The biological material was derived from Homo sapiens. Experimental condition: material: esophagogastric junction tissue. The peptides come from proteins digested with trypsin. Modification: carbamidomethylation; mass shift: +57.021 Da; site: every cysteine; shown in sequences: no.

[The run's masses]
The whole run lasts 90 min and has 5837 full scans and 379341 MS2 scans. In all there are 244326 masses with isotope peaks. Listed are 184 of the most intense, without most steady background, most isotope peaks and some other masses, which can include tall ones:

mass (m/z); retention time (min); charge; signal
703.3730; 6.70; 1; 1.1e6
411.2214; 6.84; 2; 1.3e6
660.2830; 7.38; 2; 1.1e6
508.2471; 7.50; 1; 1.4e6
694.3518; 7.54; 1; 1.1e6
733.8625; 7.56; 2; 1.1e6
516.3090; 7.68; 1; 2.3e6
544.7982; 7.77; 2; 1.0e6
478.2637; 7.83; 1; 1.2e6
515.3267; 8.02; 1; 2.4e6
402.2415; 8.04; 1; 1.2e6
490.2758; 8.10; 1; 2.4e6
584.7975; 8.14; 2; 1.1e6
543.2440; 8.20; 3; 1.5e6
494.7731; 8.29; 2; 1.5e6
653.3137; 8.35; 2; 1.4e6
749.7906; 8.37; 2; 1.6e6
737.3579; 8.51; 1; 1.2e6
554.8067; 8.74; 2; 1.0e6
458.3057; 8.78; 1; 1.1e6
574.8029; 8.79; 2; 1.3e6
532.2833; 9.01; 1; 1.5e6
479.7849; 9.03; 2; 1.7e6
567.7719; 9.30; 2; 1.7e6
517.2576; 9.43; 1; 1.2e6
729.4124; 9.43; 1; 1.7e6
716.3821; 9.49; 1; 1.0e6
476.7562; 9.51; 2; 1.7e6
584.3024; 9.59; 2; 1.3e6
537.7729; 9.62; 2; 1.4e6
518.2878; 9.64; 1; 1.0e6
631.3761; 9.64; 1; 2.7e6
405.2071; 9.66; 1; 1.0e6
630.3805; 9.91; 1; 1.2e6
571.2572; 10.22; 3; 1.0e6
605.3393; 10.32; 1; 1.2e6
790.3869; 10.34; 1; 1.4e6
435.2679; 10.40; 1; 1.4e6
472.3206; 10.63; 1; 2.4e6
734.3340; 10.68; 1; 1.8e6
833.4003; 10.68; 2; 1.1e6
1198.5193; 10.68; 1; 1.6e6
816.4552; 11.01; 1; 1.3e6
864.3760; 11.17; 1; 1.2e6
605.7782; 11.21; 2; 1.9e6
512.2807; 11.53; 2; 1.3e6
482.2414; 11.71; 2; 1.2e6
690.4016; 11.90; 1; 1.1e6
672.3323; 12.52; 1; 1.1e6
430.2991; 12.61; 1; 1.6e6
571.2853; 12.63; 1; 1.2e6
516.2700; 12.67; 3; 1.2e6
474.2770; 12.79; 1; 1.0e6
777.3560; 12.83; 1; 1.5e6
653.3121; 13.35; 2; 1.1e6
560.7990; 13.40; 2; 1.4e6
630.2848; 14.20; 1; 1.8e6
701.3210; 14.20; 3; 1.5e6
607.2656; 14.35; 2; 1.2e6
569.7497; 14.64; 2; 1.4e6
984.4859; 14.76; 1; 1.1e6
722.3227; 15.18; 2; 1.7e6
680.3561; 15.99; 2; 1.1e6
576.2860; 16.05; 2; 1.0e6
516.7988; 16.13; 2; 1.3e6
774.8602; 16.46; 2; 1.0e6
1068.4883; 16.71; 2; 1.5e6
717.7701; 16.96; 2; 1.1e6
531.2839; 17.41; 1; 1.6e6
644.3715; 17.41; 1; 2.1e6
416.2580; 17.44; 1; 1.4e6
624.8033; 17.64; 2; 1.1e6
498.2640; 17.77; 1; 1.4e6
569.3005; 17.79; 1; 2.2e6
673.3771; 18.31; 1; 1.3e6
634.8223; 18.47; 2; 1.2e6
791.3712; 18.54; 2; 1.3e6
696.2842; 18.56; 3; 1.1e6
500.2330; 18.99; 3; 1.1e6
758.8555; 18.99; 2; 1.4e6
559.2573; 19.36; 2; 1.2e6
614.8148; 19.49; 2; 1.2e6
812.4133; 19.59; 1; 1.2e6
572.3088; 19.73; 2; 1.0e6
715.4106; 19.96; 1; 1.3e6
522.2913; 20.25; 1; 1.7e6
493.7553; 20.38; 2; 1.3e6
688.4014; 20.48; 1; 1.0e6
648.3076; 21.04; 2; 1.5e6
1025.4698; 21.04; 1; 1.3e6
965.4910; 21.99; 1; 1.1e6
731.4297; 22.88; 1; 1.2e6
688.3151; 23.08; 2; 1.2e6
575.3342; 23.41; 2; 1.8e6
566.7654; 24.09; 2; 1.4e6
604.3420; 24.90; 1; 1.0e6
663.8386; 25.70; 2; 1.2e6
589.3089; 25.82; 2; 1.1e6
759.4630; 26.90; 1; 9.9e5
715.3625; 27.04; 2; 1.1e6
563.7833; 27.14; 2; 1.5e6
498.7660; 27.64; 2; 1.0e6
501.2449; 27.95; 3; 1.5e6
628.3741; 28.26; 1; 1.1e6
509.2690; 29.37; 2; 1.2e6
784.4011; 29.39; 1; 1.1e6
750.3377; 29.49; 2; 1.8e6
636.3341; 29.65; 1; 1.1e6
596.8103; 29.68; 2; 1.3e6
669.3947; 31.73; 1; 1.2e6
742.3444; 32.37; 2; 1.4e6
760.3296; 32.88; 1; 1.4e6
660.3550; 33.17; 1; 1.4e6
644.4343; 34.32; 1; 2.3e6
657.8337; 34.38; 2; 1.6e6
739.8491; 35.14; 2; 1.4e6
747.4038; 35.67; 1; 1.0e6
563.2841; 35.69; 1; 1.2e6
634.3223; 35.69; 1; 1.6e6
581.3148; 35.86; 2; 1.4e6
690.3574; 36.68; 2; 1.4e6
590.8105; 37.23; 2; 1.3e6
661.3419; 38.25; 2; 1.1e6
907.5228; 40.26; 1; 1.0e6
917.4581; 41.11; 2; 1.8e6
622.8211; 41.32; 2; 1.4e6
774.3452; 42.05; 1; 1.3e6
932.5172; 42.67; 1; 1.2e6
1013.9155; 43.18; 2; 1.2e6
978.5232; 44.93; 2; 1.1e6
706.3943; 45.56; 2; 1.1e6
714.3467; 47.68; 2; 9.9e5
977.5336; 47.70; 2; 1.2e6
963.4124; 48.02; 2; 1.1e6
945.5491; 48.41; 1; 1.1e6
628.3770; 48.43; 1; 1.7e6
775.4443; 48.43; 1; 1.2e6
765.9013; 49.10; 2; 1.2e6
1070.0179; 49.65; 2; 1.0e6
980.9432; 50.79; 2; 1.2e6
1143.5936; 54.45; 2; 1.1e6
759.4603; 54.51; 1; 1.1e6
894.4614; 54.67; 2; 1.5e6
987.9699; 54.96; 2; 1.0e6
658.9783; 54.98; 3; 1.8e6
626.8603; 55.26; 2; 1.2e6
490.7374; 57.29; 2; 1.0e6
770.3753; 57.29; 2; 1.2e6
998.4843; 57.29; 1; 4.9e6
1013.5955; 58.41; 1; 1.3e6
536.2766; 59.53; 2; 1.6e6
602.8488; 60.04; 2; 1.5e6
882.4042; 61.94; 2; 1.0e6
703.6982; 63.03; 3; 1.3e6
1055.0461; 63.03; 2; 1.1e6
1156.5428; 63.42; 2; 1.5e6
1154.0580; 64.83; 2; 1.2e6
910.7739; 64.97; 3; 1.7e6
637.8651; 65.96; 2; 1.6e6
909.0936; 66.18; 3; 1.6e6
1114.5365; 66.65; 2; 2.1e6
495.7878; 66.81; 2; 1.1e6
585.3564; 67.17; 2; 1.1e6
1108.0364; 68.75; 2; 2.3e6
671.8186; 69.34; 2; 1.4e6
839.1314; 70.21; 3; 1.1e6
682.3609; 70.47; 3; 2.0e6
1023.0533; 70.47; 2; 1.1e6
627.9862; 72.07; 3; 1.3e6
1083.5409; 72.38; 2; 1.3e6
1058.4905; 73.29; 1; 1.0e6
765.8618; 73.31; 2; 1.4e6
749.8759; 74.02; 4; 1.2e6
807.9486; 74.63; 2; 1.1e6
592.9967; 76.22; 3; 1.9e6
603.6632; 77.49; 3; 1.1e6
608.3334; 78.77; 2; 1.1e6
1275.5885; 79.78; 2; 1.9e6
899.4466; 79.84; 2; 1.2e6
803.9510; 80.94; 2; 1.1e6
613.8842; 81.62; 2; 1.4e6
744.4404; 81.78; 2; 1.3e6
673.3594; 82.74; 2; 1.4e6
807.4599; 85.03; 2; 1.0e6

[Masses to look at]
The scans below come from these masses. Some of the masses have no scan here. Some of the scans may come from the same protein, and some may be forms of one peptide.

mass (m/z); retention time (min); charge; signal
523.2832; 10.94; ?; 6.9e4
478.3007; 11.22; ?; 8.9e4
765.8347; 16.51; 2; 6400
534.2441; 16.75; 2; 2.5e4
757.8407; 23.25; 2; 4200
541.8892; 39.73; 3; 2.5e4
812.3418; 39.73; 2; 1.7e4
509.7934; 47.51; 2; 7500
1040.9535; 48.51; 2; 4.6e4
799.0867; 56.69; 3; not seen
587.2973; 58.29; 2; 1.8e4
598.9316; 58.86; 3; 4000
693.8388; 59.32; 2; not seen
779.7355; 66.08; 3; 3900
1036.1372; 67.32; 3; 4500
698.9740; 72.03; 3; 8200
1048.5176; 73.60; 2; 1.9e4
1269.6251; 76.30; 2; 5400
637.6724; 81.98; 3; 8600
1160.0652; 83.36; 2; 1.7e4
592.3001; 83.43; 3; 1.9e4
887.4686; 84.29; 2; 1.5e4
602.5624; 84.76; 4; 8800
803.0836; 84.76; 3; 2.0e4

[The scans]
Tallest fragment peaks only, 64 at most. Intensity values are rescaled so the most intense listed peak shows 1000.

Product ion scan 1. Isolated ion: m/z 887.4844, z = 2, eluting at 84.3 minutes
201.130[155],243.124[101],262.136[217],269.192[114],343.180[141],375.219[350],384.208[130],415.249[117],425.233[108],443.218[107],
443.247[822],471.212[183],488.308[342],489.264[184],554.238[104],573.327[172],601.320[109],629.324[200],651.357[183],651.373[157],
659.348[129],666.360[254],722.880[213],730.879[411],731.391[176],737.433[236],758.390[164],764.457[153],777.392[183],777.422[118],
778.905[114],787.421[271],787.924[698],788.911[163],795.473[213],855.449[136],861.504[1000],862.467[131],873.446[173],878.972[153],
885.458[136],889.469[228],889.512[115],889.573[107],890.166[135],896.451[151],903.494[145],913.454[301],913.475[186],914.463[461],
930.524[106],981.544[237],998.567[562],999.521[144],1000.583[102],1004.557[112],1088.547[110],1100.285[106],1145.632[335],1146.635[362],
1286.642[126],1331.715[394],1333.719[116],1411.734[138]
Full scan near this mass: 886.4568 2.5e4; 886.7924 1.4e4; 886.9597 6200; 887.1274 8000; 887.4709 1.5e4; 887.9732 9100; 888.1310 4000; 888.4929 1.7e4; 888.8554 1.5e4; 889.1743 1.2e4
Best candidate: SLLEWFHPLYLLDK, 0.99
From: Tissue alpha-L-fucosidase (FUCA1, P04066)
Matched peaks:
mz,ion
262.136,y2
375.219,y3
425.233,b4-H2O
443.247,b4
471.212,int. WFH
488.308,y4
573.327,y9++
629.324,b5
651.373,y5
666.360,y10++
730.879,y11++
758.390,b6-H2O
764.457,y6
778.905,y12-NH3++
787.421,y12++
861.504,y7
878.972,p-NH3++
885.458,a7
913.454,b7
981.544,y8-NH3
998.567,y8
1145.632,y9
1146.635,y9 isotope
1286.642,b10
1331.715,y10

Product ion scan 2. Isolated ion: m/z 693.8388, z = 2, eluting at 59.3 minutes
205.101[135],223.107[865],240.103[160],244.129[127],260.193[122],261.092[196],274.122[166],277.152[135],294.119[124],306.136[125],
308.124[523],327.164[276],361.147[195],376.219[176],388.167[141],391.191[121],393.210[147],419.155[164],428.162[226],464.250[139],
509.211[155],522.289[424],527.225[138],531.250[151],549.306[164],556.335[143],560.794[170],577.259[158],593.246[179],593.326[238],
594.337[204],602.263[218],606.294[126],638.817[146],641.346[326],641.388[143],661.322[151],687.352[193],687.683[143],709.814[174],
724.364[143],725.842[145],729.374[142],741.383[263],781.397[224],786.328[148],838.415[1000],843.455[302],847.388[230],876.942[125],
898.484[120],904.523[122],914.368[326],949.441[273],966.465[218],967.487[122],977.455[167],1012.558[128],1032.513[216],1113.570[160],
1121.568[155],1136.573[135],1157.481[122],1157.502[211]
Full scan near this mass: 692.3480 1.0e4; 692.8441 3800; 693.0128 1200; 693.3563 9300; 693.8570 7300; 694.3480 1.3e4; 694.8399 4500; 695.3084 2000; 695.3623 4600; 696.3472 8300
Best candidate: SYGLQGGMAFLDK, 0.99
From: Atlastin-3 (ATL3, Q6DD88)
Matched peaks:
mz,ion
223.107,a2
244.129,y2-H2O
308.124,b3
391.191,y7++
522.289,y4
531.250,b5-H2O
593.326,y5
606.294,b6
724.364,y6
781.397,y7
838.415,y8
847.388,b9-H2O
949.441,y9-NH3
966.465,y9
1136.573,y11

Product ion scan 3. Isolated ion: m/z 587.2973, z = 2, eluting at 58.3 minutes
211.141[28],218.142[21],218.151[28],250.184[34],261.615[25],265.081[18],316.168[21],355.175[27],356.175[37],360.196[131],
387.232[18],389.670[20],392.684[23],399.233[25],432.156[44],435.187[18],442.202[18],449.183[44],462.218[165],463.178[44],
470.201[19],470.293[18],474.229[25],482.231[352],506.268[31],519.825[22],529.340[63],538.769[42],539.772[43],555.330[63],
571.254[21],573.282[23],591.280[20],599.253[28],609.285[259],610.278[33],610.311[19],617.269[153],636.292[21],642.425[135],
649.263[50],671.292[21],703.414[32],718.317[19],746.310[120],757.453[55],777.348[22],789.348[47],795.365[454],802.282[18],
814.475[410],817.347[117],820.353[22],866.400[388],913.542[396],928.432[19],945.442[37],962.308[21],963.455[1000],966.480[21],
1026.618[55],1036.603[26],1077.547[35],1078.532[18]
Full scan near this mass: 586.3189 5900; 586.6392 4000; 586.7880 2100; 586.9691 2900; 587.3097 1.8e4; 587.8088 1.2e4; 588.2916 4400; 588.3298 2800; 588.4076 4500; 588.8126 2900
Best candidate: PLPAWFDEAK, 0.99
From: Tissue alpha-L-fucosidase (FUCA1, P04066)
Matched peaks:
mz,ion
211.141,b2
218.151,y2
355.175,int. PAW
389.670,y6-NH3++
449.183,int. WFD
462.218,y4
463.178,int. FDEA
482.231,y8++
538.769,y9++
591.280,y5-H2O
609.285,y5
617.269,int. PAWFD
746.310,int. PAWFDE
777.348,y6-H2O
795.365,y6
866.400,y7
945.442,y8-H2O
963.455,y8

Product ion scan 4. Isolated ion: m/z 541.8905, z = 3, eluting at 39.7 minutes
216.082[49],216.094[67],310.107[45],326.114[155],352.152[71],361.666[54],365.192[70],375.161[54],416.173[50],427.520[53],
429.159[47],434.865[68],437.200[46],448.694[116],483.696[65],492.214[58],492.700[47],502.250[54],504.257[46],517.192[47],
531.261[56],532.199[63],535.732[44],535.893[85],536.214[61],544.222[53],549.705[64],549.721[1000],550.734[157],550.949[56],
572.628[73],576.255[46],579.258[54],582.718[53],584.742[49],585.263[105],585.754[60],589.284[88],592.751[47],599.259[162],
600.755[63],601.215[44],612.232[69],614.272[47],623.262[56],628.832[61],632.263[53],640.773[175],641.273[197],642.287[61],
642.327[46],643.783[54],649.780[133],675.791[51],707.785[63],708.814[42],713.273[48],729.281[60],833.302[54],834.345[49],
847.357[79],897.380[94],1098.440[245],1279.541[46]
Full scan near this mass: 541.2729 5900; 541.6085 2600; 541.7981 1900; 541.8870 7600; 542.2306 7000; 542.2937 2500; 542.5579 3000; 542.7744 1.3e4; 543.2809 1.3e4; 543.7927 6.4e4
Best candidate: NHIHSCFSDVTCF, 0.99
From: Atlastin-3 (ATL3, Q6DD88)
Matched peaks:
mz,ion
326.114,y2
365.192,b3
375.161,b6++
448.694,b7++
483.696,b8-NH3++
492.214,b8++
502.250,b4
532.199,int. HSCF
535.893,p-H2O+++
536.214,p-NH3+++
549.721,b9++
589.284,b5
599.259,b10++
640.773,b11-H2O++
641.273,b11-H2O++ isotope
649.780,b11++
1098.440,b9

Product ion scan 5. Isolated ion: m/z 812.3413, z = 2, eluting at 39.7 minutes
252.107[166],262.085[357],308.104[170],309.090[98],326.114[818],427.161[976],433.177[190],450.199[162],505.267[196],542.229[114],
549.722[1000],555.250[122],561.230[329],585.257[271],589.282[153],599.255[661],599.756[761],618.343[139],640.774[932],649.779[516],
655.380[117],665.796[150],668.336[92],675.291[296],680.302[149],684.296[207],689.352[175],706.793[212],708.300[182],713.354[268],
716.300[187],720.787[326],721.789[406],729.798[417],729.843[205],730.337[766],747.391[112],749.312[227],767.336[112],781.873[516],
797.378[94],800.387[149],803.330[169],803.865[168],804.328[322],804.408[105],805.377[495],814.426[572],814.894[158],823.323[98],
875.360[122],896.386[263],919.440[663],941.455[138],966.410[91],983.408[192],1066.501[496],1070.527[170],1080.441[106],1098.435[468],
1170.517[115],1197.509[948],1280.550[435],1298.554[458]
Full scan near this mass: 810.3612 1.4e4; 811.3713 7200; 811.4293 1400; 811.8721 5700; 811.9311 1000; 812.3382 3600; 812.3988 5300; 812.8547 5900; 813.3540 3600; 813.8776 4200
Same neutral mass as scan 4, at another charge and at about the same time. Recurring here: scan 4's b5, b9, b9++, b10++, b11++ and y2.
Best candidate: NHIHSCFSDVTCF, 0.99
From: Atlastin-3 (ATL3, Q6DD88)
Matched peaks:
mz,ion
252.107,b2
262.085,int. TC
308.104,y2-H2O
326.114,y2
427.161,y3
549.722,b9++
589.282,b5
599.255,b10++
599.756,b10++ isotope
640.774,b11-H2O++
649.779,b11++
720.787,b12-H2O++
729.798,b12++
749.312,b6
803.330,p-H2O++
875.360,y7
896.386,b7
983.408,b8
1080.441,b9-H2O
1098.435,b9
1197.509,b10
1280.550,b11-H2O
1298.554,b11

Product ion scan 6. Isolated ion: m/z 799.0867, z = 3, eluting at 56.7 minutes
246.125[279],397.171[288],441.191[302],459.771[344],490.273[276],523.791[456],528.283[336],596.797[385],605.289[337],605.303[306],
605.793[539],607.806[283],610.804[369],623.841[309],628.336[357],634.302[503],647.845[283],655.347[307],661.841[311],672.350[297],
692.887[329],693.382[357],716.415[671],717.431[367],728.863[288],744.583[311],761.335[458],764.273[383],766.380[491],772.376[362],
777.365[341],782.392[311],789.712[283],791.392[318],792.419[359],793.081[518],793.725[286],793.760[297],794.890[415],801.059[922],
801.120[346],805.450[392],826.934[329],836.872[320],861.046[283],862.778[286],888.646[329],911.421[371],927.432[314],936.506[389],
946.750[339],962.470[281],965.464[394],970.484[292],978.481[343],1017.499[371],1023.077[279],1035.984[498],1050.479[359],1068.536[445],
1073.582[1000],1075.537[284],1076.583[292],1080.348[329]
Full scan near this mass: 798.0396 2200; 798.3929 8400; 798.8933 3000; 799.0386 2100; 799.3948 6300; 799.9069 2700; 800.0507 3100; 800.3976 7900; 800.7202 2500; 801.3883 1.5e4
Best candidate: LMNEVVHTSPTIGSNVEEIVVK, 0.60
From: ADP-ribosylation factor-like protein 5B (ARL5B, Q96KC2), if the peptide is right
Matched peaks:
mz,ion
528.283,y10-H2O++
605.303,b11++
661.841,b12++
692.887,y13++
716.415,y6
793.081,p-H2O+++
1017.499,b19-NH3++
1073.582,y10
1075.537,b20++

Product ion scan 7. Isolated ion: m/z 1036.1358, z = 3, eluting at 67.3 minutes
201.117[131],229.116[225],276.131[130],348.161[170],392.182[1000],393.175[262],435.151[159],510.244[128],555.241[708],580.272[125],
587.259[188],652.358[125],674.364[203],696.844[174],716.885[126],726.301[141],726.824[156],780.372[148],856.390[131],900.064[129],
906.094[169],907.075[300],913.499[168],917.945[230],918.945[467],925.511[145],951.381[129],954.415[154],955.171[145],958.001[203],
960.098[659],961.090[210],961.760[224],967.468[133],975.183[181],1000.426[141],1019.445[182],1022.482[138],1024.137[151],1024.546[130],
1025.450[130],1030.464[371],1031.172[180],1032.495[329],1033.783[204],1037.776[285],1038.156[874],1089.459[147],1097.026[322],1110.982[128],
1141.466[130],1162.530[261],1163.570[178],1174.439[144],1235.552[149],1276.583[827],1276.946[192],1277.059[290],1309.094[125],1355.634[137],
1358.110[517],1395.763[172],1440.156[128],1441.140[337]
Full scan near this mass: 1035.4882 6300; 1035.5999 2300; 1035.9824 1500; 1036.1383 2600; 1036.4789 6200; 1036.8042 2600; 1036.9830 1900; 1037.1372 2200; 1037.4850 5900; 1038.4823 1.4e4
Best candidate: not identified

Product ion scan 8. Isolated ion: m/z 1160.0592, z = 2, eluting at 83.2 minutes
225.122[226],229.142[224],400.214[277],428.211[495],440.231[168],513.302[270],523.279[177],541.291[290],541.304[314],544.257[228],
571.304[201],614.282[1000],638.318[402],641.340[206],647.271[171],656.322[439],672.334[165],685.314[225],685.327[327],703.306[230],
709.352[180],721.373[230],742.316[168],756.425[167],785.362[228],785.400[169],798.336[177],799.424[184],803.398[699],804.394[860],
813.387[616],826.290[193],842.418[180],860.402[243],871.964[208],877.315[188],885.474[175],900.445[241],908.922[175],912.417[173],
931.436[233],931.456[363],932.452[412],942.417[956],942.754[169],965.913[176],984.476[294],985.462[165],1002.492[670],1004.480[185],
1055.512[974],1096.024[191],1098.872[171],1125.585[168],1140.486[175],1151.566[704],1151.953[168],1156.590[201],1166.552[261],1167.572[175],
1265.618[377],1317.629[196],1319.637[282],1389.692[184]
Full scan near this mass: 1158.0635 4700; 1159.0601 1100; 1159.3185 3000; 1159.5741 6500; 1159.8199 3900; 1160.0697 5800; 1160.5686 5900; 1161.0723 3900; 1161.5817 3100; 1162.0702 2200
Best candidate: ELGGAIDFGAAYVLEQASSHIGN, 0.99
From: Atlastin-3 (ATL3, Q6DD88)
Matched peaks:
mz,ion
225.122,b2-H2O
428.211,b5
440.231,y4
513.302,a6
523.279,b6-H2O
541.304,b6
614.282,y6
638.318,b7-H2O
656.322,b7
685.327,y7
803.398,b8
813.387,y8
842.418,b9-H2O
860.402,b9
931.456,b10
932.452,b10 isotope
942.417,y9
984.476,b11-H2O
1002.492,b11
1055.512,y10
1151.566,p-NH3++
1317.629,y12

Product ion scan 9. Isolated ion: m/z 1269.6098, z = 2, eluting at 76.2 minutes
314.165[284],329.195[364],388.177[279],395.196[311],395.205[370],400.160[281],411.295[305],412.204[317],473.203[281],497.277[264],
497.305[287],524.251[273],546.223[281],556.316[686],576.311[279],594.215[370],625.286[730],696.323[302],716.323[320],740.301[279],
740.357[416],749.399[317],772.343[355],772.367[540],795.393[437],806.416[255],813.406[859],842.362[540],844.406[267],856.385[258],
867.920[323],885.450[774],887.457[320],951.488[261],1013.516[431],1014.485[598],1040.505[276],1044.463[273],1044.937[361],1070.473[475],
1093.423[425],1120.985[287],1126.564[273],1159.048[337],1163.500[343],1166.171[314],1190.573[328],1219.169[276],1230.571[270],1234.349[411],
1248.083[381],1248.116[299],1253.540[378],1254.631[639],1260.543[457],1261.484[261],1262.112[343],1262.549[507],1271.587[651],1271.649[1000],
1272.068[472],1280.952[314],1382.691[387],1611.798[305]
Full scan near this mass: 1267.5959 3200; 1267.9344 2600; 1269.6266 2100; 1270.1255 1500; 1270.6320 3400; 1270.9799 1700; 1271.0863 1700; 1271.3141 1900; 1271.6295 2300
Best candidate: LSQNIQEDDLQQLQLFTEYGR, 0.99
From: Atlastin-3 (ATL3, Q6DD88)
Matched peaks:
mz,ion
395.205,y3
524.251,y4
556.316,b5
625.286,y5
772.367,y6
795.393,b7-H2O
813.406,b7
885.450,y7
1013.516,y8
1254.631,y10
1382.691,y11

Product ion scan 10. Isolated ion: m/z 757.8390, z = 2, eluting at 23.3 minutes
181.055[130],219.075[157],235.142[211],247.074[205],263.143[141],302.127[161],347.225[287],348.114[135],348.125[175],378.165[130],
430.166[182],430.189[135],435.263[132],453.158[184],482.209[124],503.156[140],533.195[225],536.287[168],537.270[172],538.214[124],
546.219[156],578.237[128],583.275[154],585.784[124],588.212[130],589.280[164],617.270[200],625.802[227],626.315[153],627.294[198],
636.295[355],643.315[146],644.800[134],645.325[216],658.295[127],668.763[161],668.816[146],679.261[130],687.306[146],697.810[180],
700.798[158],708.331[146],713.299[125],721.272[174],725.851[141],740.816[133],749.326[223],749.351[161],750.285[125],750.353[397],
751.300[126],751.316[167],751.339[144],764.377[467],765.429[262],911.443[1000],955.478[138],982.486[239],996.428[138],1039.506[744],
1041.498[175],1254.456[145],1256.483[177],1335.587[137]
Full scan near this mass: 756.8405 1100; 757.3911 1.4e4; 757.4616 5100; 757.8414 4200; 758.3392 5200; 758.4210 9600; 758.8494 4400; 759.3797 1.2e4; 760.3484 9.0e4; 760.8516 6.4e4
Best candidate: MDTQGAFDSQSTVK, 0.99
From: Atlastin-3 (ATL3, Q6DD88)
Matched peaks:
mz,ion
247.074,b2
347.225,y3
348.125,b3
533.195,b5
625.802,y12-H2O++
749.326,p-NH3++
751.300,b7
764.377,y7
911.443,y8
982.486,y9
1039.506,y10

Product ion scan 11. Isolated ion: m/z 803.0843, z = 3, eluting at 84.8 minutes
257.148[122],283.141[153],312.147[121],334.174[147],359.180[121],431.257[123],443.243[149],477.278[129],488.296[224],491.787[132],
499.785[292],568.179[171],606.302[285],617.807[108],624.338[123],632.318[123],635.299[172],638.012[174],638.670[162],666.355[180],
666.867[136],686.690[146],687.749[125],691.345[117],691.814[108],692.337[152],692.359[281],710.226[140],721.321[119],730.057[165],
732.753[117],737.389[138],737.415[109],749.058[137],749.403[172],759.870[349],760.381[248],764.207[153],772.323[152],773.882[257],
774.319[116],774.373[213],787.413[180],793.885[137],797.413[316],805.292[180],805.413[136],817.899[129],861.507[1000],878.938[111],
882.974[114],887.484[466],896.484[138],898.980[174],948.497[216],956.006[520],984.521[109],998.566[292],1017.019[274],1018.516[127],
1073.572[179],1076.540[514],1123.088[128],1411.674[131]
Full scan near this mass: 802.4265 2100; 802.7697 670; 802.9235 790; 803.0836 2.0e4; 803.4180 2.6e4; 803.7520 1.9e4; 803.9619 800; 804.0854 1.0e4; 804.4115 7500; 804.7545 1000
Against scan 1, the neutral mass is about 633.28 Da heavier. The peaks in common include scan 1's y7, y8, y10++ and y12++. Shifted by that mass: scan 1's b4 to 1076.540 (b9 here).
Best candidate: YGLYHSLLEWFHPLYLLDK, 0.99
From: Tissue alpha-L-fucosidase (FUCA1, P04066)
Matched peaks:
mz,ion
334.174,b3
431.257,y7++
499.785,y8++
666.355,y10++
721.321,b6
773.882,b12++
787.413,y12++
797.413,p-NH3+++
861.507,y7
878.938,b14++
887.484,y14++
956.006,y15++
998.566,y8
1017.019,b16++
1073.572,b17++
1076.540,b9

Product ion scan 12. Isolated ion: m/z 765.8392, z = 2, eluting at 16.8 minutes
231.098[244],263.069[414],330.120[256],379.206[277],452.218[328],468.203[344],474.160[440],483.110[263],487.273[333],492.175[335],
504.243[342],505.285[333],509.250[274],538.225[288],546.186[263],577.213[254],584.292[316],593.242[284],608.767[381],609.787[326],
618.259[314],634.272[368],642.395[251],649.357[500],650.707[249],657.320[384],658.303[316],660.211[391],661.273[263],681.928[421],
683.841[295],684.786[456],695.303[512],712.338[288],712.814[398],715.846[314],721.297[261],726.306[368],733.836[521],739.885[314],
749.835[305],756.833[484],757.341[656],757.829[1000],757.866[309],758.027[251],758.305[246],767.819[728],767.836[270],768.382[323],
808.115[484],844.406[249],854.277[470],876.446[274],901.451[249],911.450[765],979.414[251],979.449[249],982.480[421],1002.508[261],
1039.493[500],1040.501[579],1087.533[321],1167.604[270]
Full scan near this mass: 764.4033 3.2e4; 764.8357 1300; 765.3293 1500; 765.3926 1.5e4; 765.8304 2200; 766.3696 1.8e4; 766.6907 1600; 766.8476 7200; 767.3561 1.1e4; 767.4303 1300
Against scan 10, the neutral mass is about 16.00 Da heavier. The peaks in common include scan 10's y8, y9 and y10. Moved by the same mass: that scan's b2 to 263.069.
Best candidate: M[+15.9949]DTQGAFDSQSTVK, 0.85
From: Atlastin-3 (ATL3, Q6DD88)
Matched peaks:
mz,ion
263.069,b2
474.160,b4-H2O
492.175,b4
584.292,y11++
649.357,y6
733.836,p-CH4SO++
756.833,p-H2O++
757.341,p-NH3++
911.450,y8
982.480,y9
1039.493,y10
1040.501,y10 isotope

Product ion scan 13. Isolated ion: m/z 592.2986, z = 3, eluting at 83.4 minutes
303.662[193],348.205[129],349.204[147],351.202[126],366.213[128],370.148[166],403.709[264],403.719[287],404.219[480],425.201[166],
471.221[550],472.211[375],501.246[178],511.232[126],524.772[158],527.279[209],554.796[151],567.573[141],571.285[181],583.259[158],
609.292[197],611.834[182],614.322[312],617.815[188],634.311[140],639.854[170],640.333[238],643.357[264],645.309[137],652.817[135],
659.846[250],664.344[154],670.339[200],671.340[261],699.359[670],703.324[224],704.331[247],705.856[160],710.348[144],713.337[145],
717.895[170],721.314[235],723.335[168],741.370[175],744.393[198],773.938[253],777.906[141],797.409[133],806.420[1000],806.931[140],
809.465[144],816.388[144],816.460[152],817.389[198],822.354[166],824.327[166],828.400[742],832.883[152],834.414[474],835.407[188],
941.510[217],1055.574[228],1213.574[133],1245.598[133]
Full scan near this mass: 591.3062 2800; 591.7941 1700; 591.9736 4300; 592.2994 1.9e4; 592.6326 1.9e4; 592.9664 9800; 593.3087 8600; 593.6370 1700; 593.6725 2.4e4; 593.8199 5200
Best candidate: YGLYHSLLEWFHPL, 0.90
From: Tissue alpha-L-fucosidase (FUCA1, P04066)
Matched peaks:
mz,ion
348.205,y3-H2O
366.213,y3
501.246,int. LYHS
699.359,y5
703.324,b6-H2O
777.906,y12++
797.409,y13-H2O++
806.420,y13++
828.400,y6
834.414,b7

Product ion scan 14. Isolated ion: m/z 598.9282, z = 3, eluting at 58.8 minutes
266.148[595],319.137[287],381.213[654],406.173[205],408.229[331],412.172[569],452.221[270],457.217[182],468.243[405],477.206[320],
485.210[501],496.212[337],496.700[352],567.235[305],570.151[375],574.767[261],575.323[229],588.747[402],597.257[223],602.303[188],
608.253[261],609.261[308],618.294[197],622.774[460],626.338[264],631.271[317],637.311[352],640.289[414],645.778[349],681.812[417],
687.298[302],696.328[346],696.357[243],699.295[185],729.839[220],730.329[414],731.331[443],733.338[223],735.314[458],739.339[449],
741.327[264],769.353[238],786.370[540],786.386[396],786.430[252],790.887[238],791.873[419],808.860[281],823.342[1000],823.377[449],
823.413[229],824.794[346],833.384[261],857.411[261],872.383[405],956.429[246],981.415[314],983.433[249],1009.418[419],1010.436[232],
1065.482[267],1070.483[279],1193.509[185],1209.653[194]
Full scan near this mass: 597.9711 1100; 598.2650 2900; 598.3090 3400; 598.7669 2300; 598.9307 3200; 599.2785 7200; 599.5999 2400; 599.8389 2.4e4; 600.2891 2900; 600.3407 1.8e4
Best candidate: HHEGFTNWPSPVSWN, 0.99
From: Tissue alpha-L-fucosidase (FUCA1, P04066)
Matched peaks:
mz,ion
319.137,y2
381.213,int. PSPV
406.173,y3
412.172,b7++
468.243,int. PSPVS
485.210,int. NWPS
496.212,b8-H2O++
496.700,b8-NH3++
588.747,b10-NH3++
597.257,b10++
602.303,y5
608.253,b5
645.778,b11++
729.839,b13-H2O++
730.329,b13-NH3++
769.353,y7-NH3
786.386,y7
823.342,b7
823.377,b14-NH3++
1009.418,b8
1193.509,b10

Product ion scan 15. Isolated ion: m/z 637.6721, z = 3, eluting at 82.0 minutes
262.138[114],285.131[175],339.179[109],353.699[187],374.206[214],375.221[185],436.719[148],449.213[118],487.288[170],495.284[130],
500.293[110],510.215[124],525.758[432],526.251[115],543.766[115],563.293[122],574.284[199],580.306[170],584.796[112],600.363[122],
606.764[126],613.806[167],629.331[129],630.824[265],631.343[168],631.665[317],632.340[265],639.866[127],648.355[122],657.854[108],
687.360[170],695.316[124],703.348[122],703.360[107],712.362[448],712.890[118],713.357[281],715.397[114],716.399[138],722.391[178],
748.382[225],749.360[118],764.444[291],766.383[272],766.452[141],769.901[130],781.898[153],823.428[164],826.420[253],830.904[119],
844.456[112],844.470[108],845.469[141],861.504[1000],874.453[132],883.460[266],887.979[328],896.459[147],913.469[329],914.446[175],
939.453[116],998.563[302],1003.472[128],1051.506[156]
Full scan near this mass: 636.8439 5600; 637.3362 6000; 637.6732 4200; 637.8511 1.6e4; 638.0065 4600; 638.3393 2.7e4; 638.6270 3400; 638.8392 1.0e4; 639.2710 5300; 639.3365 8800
Relative to scan 1, this peptide measures about 137.04 Da heavier. The peaks in common include scan 1's y2, y3, y6, y7 and y8.
Best candidate: HSLLEWFHPLYLLDK, 0.99
From: Tissue alpha-L-fucosidase (FUCA1, P04066)
Matched peaks:
mz,ion
262.138,y2
285.131,int. FH
374.206,int. PLY
375.221,y3
487.288,int. PLYL
525.758,b8++
574.284,b9++
580.306,b5
630.824,b10++
631.665,p-H2O+++
703.360,b11-H2O++
712.362,b11++
715.397,int. PLYLLD
748.382,b6-H2O
764.444,y6
766.383,b6
844.470,y7-NH3
861.504,y7
998.563,y8

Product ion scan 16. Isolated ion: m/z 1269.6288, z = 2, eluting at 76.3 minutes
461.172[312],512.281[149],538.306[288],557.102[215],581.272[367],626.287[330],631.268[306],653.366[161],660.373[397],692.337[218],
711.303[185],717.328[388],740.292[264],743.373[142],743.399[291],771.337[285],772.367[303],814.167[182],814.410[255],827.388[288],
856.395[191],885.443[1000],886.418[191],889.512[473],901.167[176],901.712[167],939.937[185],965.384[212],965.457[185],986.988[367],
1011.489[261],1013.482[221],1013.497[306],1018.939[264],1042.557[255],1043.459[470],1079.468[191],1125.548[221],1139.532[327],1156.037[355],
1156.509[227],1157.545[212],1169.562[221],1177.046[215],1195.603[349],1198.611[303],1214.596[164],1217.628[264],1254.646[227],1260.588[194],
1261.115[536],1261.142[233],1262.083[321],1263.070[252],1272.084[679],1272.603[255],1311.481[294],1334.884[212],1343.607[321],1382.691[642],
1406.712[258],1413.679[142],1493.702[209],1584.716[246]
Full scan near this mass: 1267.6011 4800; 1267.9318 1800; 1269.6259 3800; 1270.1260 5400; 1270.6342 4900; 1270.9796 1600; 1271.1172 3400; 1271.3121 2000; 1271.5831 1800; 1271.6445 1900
The same precursor as scan 9 and at about the same time. Shared peaks include that scan's y6, y7, y8, y10 and y11.
Best candidate: LSQNIQEDDLQQLQLFTEYGR, 0.75
From: Atlastin-3 (ATL3, Q6DD88), if the peptide is right
Matched peaks:
mz,ion
538.306,b5-H2O
772.367,y6
885.443,y7
1013.497,y8
1043.459,b9
1139.532,b10-NH3
1169.562,y19++
1254.646,y10
1261.115,p-NH3++
1382.691,y11

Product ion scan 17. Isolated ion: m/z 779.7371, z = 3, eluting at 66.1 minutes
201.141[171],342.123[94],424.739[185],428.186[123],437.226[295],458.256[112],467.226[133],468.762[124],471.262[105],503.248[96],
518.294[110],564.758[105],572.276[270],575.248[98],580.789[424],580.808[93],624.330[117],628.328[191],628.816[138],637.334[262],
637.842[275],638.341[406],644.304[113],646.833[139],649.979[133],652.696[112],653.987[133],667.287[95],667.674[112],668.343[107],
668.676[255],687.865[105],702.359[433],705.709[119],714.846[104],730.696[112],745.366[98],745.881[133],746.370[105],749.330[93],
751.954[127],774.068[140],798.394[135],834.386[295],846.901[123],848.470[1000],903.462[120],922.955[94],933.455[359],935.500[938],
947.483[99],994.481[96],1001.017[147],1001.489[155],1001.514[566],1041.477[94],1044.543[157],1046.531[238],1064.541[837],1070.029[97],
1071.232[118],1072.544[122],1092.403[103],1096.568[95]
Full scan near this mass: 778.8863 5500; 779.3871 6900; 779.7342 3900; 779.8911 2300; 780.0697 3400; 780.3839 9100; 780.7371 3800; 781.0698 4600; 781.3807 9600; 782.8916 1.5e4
Best candidate: LHWPENGVLNLESPITTSTTK, 0.90
From: Tissue alpha-L-fucosidase (FUCA1, P04066)
Matched peaks:
mz,ion
424.739,y8++
437.226,b3
467.226,b8++
572.276,b10-NH3++
580.789,b10++
580.808,y11-NH3++
628.328,b11-H2O++
628.816,b11-NH3++
637.334,b11++
638.341,y6
745.366,b13++
774.068,p-NH3+++
834.386,b7
848.470,y8
933.455,b8
935.500,y9
1046.531,b9
1064.541,y10

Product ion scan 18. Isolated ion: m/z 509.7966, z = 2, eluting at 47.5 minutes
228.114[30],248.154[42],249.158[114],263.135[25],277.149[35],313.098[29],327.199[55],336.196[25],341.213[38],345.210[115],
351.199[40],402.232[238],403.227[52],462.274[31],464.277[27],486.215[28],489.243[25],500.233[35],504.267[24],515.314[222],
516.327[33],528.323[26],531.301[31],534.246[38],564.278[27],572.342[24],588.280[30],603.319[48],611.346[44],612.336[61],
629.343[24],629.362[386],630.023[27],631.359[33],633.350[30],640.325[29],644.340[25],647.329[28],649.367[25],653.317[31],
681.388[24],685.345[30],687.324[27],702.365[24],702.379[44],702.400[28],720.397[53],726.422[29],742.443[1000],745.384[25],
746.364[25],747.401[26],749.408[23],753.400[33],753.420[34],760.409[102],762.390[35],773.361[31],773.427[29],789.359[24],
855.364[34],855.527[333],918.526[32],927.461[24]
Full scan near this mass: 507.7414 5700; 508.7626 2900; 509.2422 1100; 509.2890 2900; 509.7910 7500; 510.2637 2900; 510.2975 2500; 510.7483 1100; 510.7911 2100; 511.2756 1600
Best candidate: YLLNIGPTK, 0.99
From: Tissue alpha-L-fucosidase (FUCA1, P04066)
Matched peaks:
mz,ion
248.154,y2
249.158,a2
277.149,b2
327.199,y3-H2O
345.210,y3
402.232,y4
515.314,y5
611.346,y6-H2O
612.336,y6-NH3
629.362,y6
742.443,y7
753.420,b7-H2O
855.527,y8

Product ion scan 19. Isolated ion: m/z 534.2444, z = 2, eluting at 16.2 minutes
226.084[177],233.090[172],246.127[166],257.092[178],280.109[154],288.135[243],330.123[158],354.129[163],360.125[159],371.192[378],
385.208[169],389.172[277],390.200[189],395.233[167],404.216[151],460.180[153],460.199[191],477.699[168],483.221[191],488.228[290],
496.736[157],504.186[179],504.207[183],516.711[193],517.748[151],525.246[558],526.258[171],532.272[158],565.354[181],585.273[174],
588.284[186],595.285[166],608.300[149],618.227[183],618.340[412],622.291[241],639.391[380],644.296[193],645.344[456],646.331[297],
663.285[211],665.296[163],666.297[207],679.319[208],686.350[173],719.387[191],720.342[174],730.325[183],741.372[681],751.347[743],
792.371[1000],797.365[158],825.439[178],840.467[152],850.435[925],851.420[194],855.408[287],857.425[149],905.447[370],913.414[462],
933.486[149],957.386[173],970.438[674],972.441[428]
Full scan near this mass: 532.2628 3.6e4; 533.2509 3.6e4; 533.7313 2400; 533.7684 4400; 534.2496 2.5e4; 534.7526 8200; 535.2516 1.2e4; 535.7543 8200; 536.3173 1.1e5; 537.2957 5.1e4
Best candidate: GCMTAAEISK, 0.90
From: ADP-ribosylation factor-like protein 5B (ARL5B, Q96KC2)
Matched peaks:
mz,ion
496.736,y9-H2O++
525.246,p-H2O++
618.340,y6
719.387,y7
850.435,y8

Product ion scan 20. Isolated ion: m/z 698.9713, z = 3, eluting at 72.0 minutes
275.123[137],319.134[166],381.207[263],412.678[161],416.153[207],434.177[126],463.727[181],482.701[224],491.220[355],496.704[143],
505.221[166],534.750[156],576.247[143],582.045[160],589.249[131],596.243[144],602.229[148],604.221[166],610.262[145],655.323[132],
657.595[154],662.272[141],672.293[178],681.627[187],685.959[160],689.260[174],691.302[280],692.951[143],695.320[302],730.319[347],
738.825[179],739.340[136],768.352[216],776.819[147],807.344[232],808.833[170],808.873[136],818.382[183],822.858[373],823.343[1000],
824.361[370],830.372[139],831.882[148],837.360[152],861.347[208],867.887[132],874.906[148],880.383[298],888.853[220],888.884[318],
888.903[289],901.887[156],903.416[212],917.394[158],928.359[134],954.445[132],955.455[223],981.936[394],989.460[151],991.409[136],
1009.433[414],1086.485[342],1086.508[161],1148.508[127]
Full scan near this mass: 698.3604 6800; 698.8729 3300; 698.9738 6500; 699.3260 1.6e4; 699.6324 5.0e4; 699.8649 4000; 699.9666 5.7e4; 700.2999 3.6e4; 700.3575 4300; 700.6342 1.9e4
Compared with scan 14, the neutral mass is about 300.13 Da heavier. Recurring here: scan 14's b7, b8 and y2. Moved by the same mass: that scan's y7 to 1086.508 (y9 here).
Best candidate: HHEGFTNWPSPVSWNWN, 0.99
From: Tissue alpha-L-fucosidase (FUCA1, P04066)
Matched peaks:
mz,ion
275.123,b2
319.134,y2
416.153,y3-NH3
496.704,b8-NH3++
505.221,b8++
602.229,y4-NH3
689.260,y5-NH3
691.302,b6-H2O
695.320,b12++
730.319,b13-NH3++
738.825,b13++
822.858,b14-H2O++
823.343,b7
831.882,b14++
880.383,b15-NH3++
888.903,b15++
981.936,b16++
989.460,y8
991.409,b8-H2O
1009.433,b8
1086.508,y9

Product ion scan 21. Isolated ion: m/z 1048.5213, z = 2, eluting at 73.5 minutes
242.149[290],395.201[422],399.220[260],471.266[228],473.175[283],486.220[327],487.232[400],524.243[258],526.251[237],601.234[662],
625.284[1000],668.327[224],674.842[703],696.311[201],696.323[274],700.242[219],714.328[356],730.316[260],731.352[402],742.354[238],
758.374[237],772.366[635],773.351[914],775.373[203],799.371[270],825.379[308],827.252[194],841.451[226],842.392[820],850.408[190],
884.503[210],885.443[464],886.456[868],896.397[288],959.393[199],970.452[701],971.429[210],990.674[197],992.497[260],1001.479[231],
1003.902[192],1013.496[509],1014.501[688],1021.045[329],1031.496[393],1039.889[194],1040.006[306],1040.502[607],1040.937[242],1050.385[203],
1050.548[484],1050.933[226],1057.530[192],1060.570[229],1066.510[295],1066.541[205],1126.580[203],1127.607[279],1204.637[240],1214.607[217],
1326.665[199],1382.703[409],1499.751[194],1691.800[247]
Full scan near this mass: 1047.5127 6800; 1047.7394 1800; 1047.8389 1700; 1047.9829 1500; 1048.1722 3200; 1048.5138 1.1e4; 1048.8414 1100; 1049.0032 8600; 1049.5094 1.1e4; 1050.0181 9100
Against scan 9, this peptide measures about 442.18 Da lighter. Shared peaks include that scan's y3, y4, y5, y6, y7, y8 and y11.
Best candidate: IQEDDLQQLQLFTEYGR, 0.99
From: Atlastin-3 (ATL3, Q6DD88)
Matched peaks:
mz,ion
242.149,b2
395.201,y3
486.220,b4
524.243,y4
625.284,y5
696.323,b6-H2O
714.328,b6
772.366,y6
842.392,b7
885.443,y7
970.452,b8
1013.496,y8
1040.006,p-NH3++
1040.502,p-NH3++ isotope
1066.510,b9-NH3
1126.580,y9
1382.703,y11

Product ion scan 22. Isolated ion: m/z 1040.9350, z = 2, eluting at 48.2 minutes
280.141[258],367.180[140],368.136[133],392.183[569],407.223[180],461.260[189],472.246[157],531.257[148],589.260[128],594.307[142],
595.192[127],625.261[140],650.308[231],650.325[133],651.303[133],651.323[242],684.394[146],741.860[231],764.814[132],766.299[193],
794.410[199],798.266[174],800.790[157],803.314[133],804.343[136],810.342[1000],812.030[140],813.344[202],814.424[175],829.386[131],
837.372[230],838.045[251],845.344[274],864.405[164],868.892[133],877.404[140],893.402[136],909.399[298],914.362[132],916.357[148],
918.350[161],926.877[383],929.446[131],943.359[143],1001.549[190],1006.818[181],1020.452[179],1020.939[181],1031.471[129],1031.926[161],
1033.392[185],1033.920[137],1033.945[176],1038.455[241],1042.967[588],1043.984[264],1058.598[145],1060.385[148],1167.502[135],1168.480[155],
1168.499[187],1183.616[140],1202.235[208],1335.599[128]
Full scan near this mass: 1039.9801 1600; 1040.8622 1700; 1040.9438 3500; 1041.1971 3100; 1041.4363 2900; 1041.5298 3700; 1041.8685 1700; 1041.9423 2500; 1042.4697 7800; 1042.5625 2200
Best candidate: DIYYNNMEEVCGGEKPY, 0.99
From: Atlastin-3 (ATL3, Q6DD88)
Matched peaks:
mz,ion
392.183,b3
407.223,y3
650.308,y6
766.299,b6-NH3
810.342,y7
845.344,y14++
909.399,y8
914.362,b7
918.350,y15-NH3++
926.877,y15++
1020.452,y9-H2O
1031.926,p-H2O++
1038.455,y9
1167.502,y10
1168.499,y10 isotope

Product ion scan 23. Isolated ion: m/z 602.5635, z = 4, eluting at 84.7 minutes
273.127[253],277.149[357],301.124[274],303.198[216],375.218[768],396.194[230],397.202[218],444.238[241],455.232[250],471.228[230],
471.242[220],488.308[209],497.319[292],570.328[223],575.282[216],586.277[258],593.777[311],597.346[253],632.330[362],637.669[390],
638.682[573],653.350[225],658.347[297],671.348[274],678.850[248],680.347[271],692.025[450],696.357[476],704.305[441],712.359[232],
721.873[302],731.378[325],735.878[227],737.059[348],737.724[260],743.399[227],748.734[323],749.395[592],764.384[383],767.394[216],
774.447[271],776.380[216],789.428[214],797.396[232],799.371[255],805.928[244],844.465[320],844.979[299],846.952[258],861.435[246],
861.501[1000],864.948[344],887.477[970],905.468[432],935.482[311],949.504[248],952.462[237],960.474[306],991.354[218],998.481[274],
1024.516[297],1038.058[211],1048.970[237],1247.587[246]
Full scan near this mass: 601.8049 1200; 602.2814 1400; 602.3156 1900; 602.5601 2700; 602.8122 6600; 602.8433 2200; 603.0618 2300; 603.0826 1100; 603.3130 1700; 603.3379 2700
Relative to scan 15, this peptide measures about 496.23 Da heavier. Recurring here: that scan's y3 and y7. Moved by the same mass, divided by the ion's charge: scan 15's b11++ to 960.474 (b15++ here).
Best candidate: YGLYHSLLEWFHPLYLLDK, 0.90
From: Tissue alpha-L-fucosidase (FUCA1, P04066)
Matched peaks:
mz,ion
375.218,y3
488.308,y4
637.669,y15+++
692.025,y16+++
721.873,y11-H2O++
748.734,y18+++
844.465,y7-NH3
861.501,y7
887.477,y14++
960.474,b15++

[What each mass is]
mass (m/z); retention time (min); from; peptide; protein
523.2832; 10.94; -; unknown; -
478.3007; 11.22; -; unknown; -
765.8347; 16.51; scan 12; M[+15.9949]DTQGAFDSQSTVK; ATL3
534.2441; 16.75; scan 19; GCMTAAEISK; ARL5B
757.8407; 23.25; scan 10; MDTQGAFDSQSTVK; ATL3
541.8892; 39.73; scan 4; NHIHSCFSDVTCF; ATL3
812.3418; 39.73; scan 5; NHIHSCFSDVTCF; ATL3
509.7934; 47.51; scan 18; YLLNIGPTK; FUCA1
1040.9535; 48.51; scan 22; DIYYNNMEEVCGGEKPY; ATL3
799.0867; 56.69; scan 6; LMNEVVHTSPTIGSNVEEIVVK (uncertain); ARL5B, if the peptide is right
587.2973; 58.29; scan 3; PLPAWFDEAK; FUCA1
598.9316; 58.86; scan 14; HHEGFTNWPSPVSWN; FUCA1
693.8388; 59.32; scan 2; SYGLQGGMAFLDK; ATL3
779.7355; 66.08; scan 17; LHWPENGVLNLESPITTSTTK; FUCA1
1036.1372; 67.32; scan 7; unknown; -
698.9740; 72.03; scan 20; HHEGFTNWPSPVSWNWN; FUCA1
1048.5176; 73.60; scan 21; IQEDDLQQLQLFTEYGR; ATL3
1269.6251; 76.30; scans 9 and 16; LSQNIQEDDLQQLQLFTEYGR; ATL3
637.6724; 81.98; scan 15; HSLLEWFHPLYLLDK; FUCA1
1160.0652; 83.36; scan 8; ELGGAIDFGAAYVLEQASSHIGN; ATL3
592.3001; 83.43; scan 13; YGLYHSLLEWFHPL; FUCA1
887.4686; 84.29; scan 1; SLLEWFHPLYLLDK; FUCA1
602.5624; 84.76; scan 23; YGLYHSLLEWFHPLYLLDK; FUCA1
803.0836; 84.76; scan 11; YGLYHSLLEWFHPLYLLDK; FUCA1

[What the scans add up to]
- Scans 1, 3, 11, 13, 14, 15, 17, 18, 20 and 23: 9 peptides of Tissue alpha-L-fucosidase (FUCA1, P04066). These scans cover residues 48-57, 138-154, 179-197, 335-343 and 400-420 of its 466 residues.
- Scans 2, 4, 5, 8, 9, 10, 12, 21 and 22: 7 peptides of Atlastin-3 (ATL3, Q6DD88). These scans cover residues 141-154, 174-194, 222-234, 251-263, 361-377 and 498-520 of its 541 residues. Scan 16 may belong here too.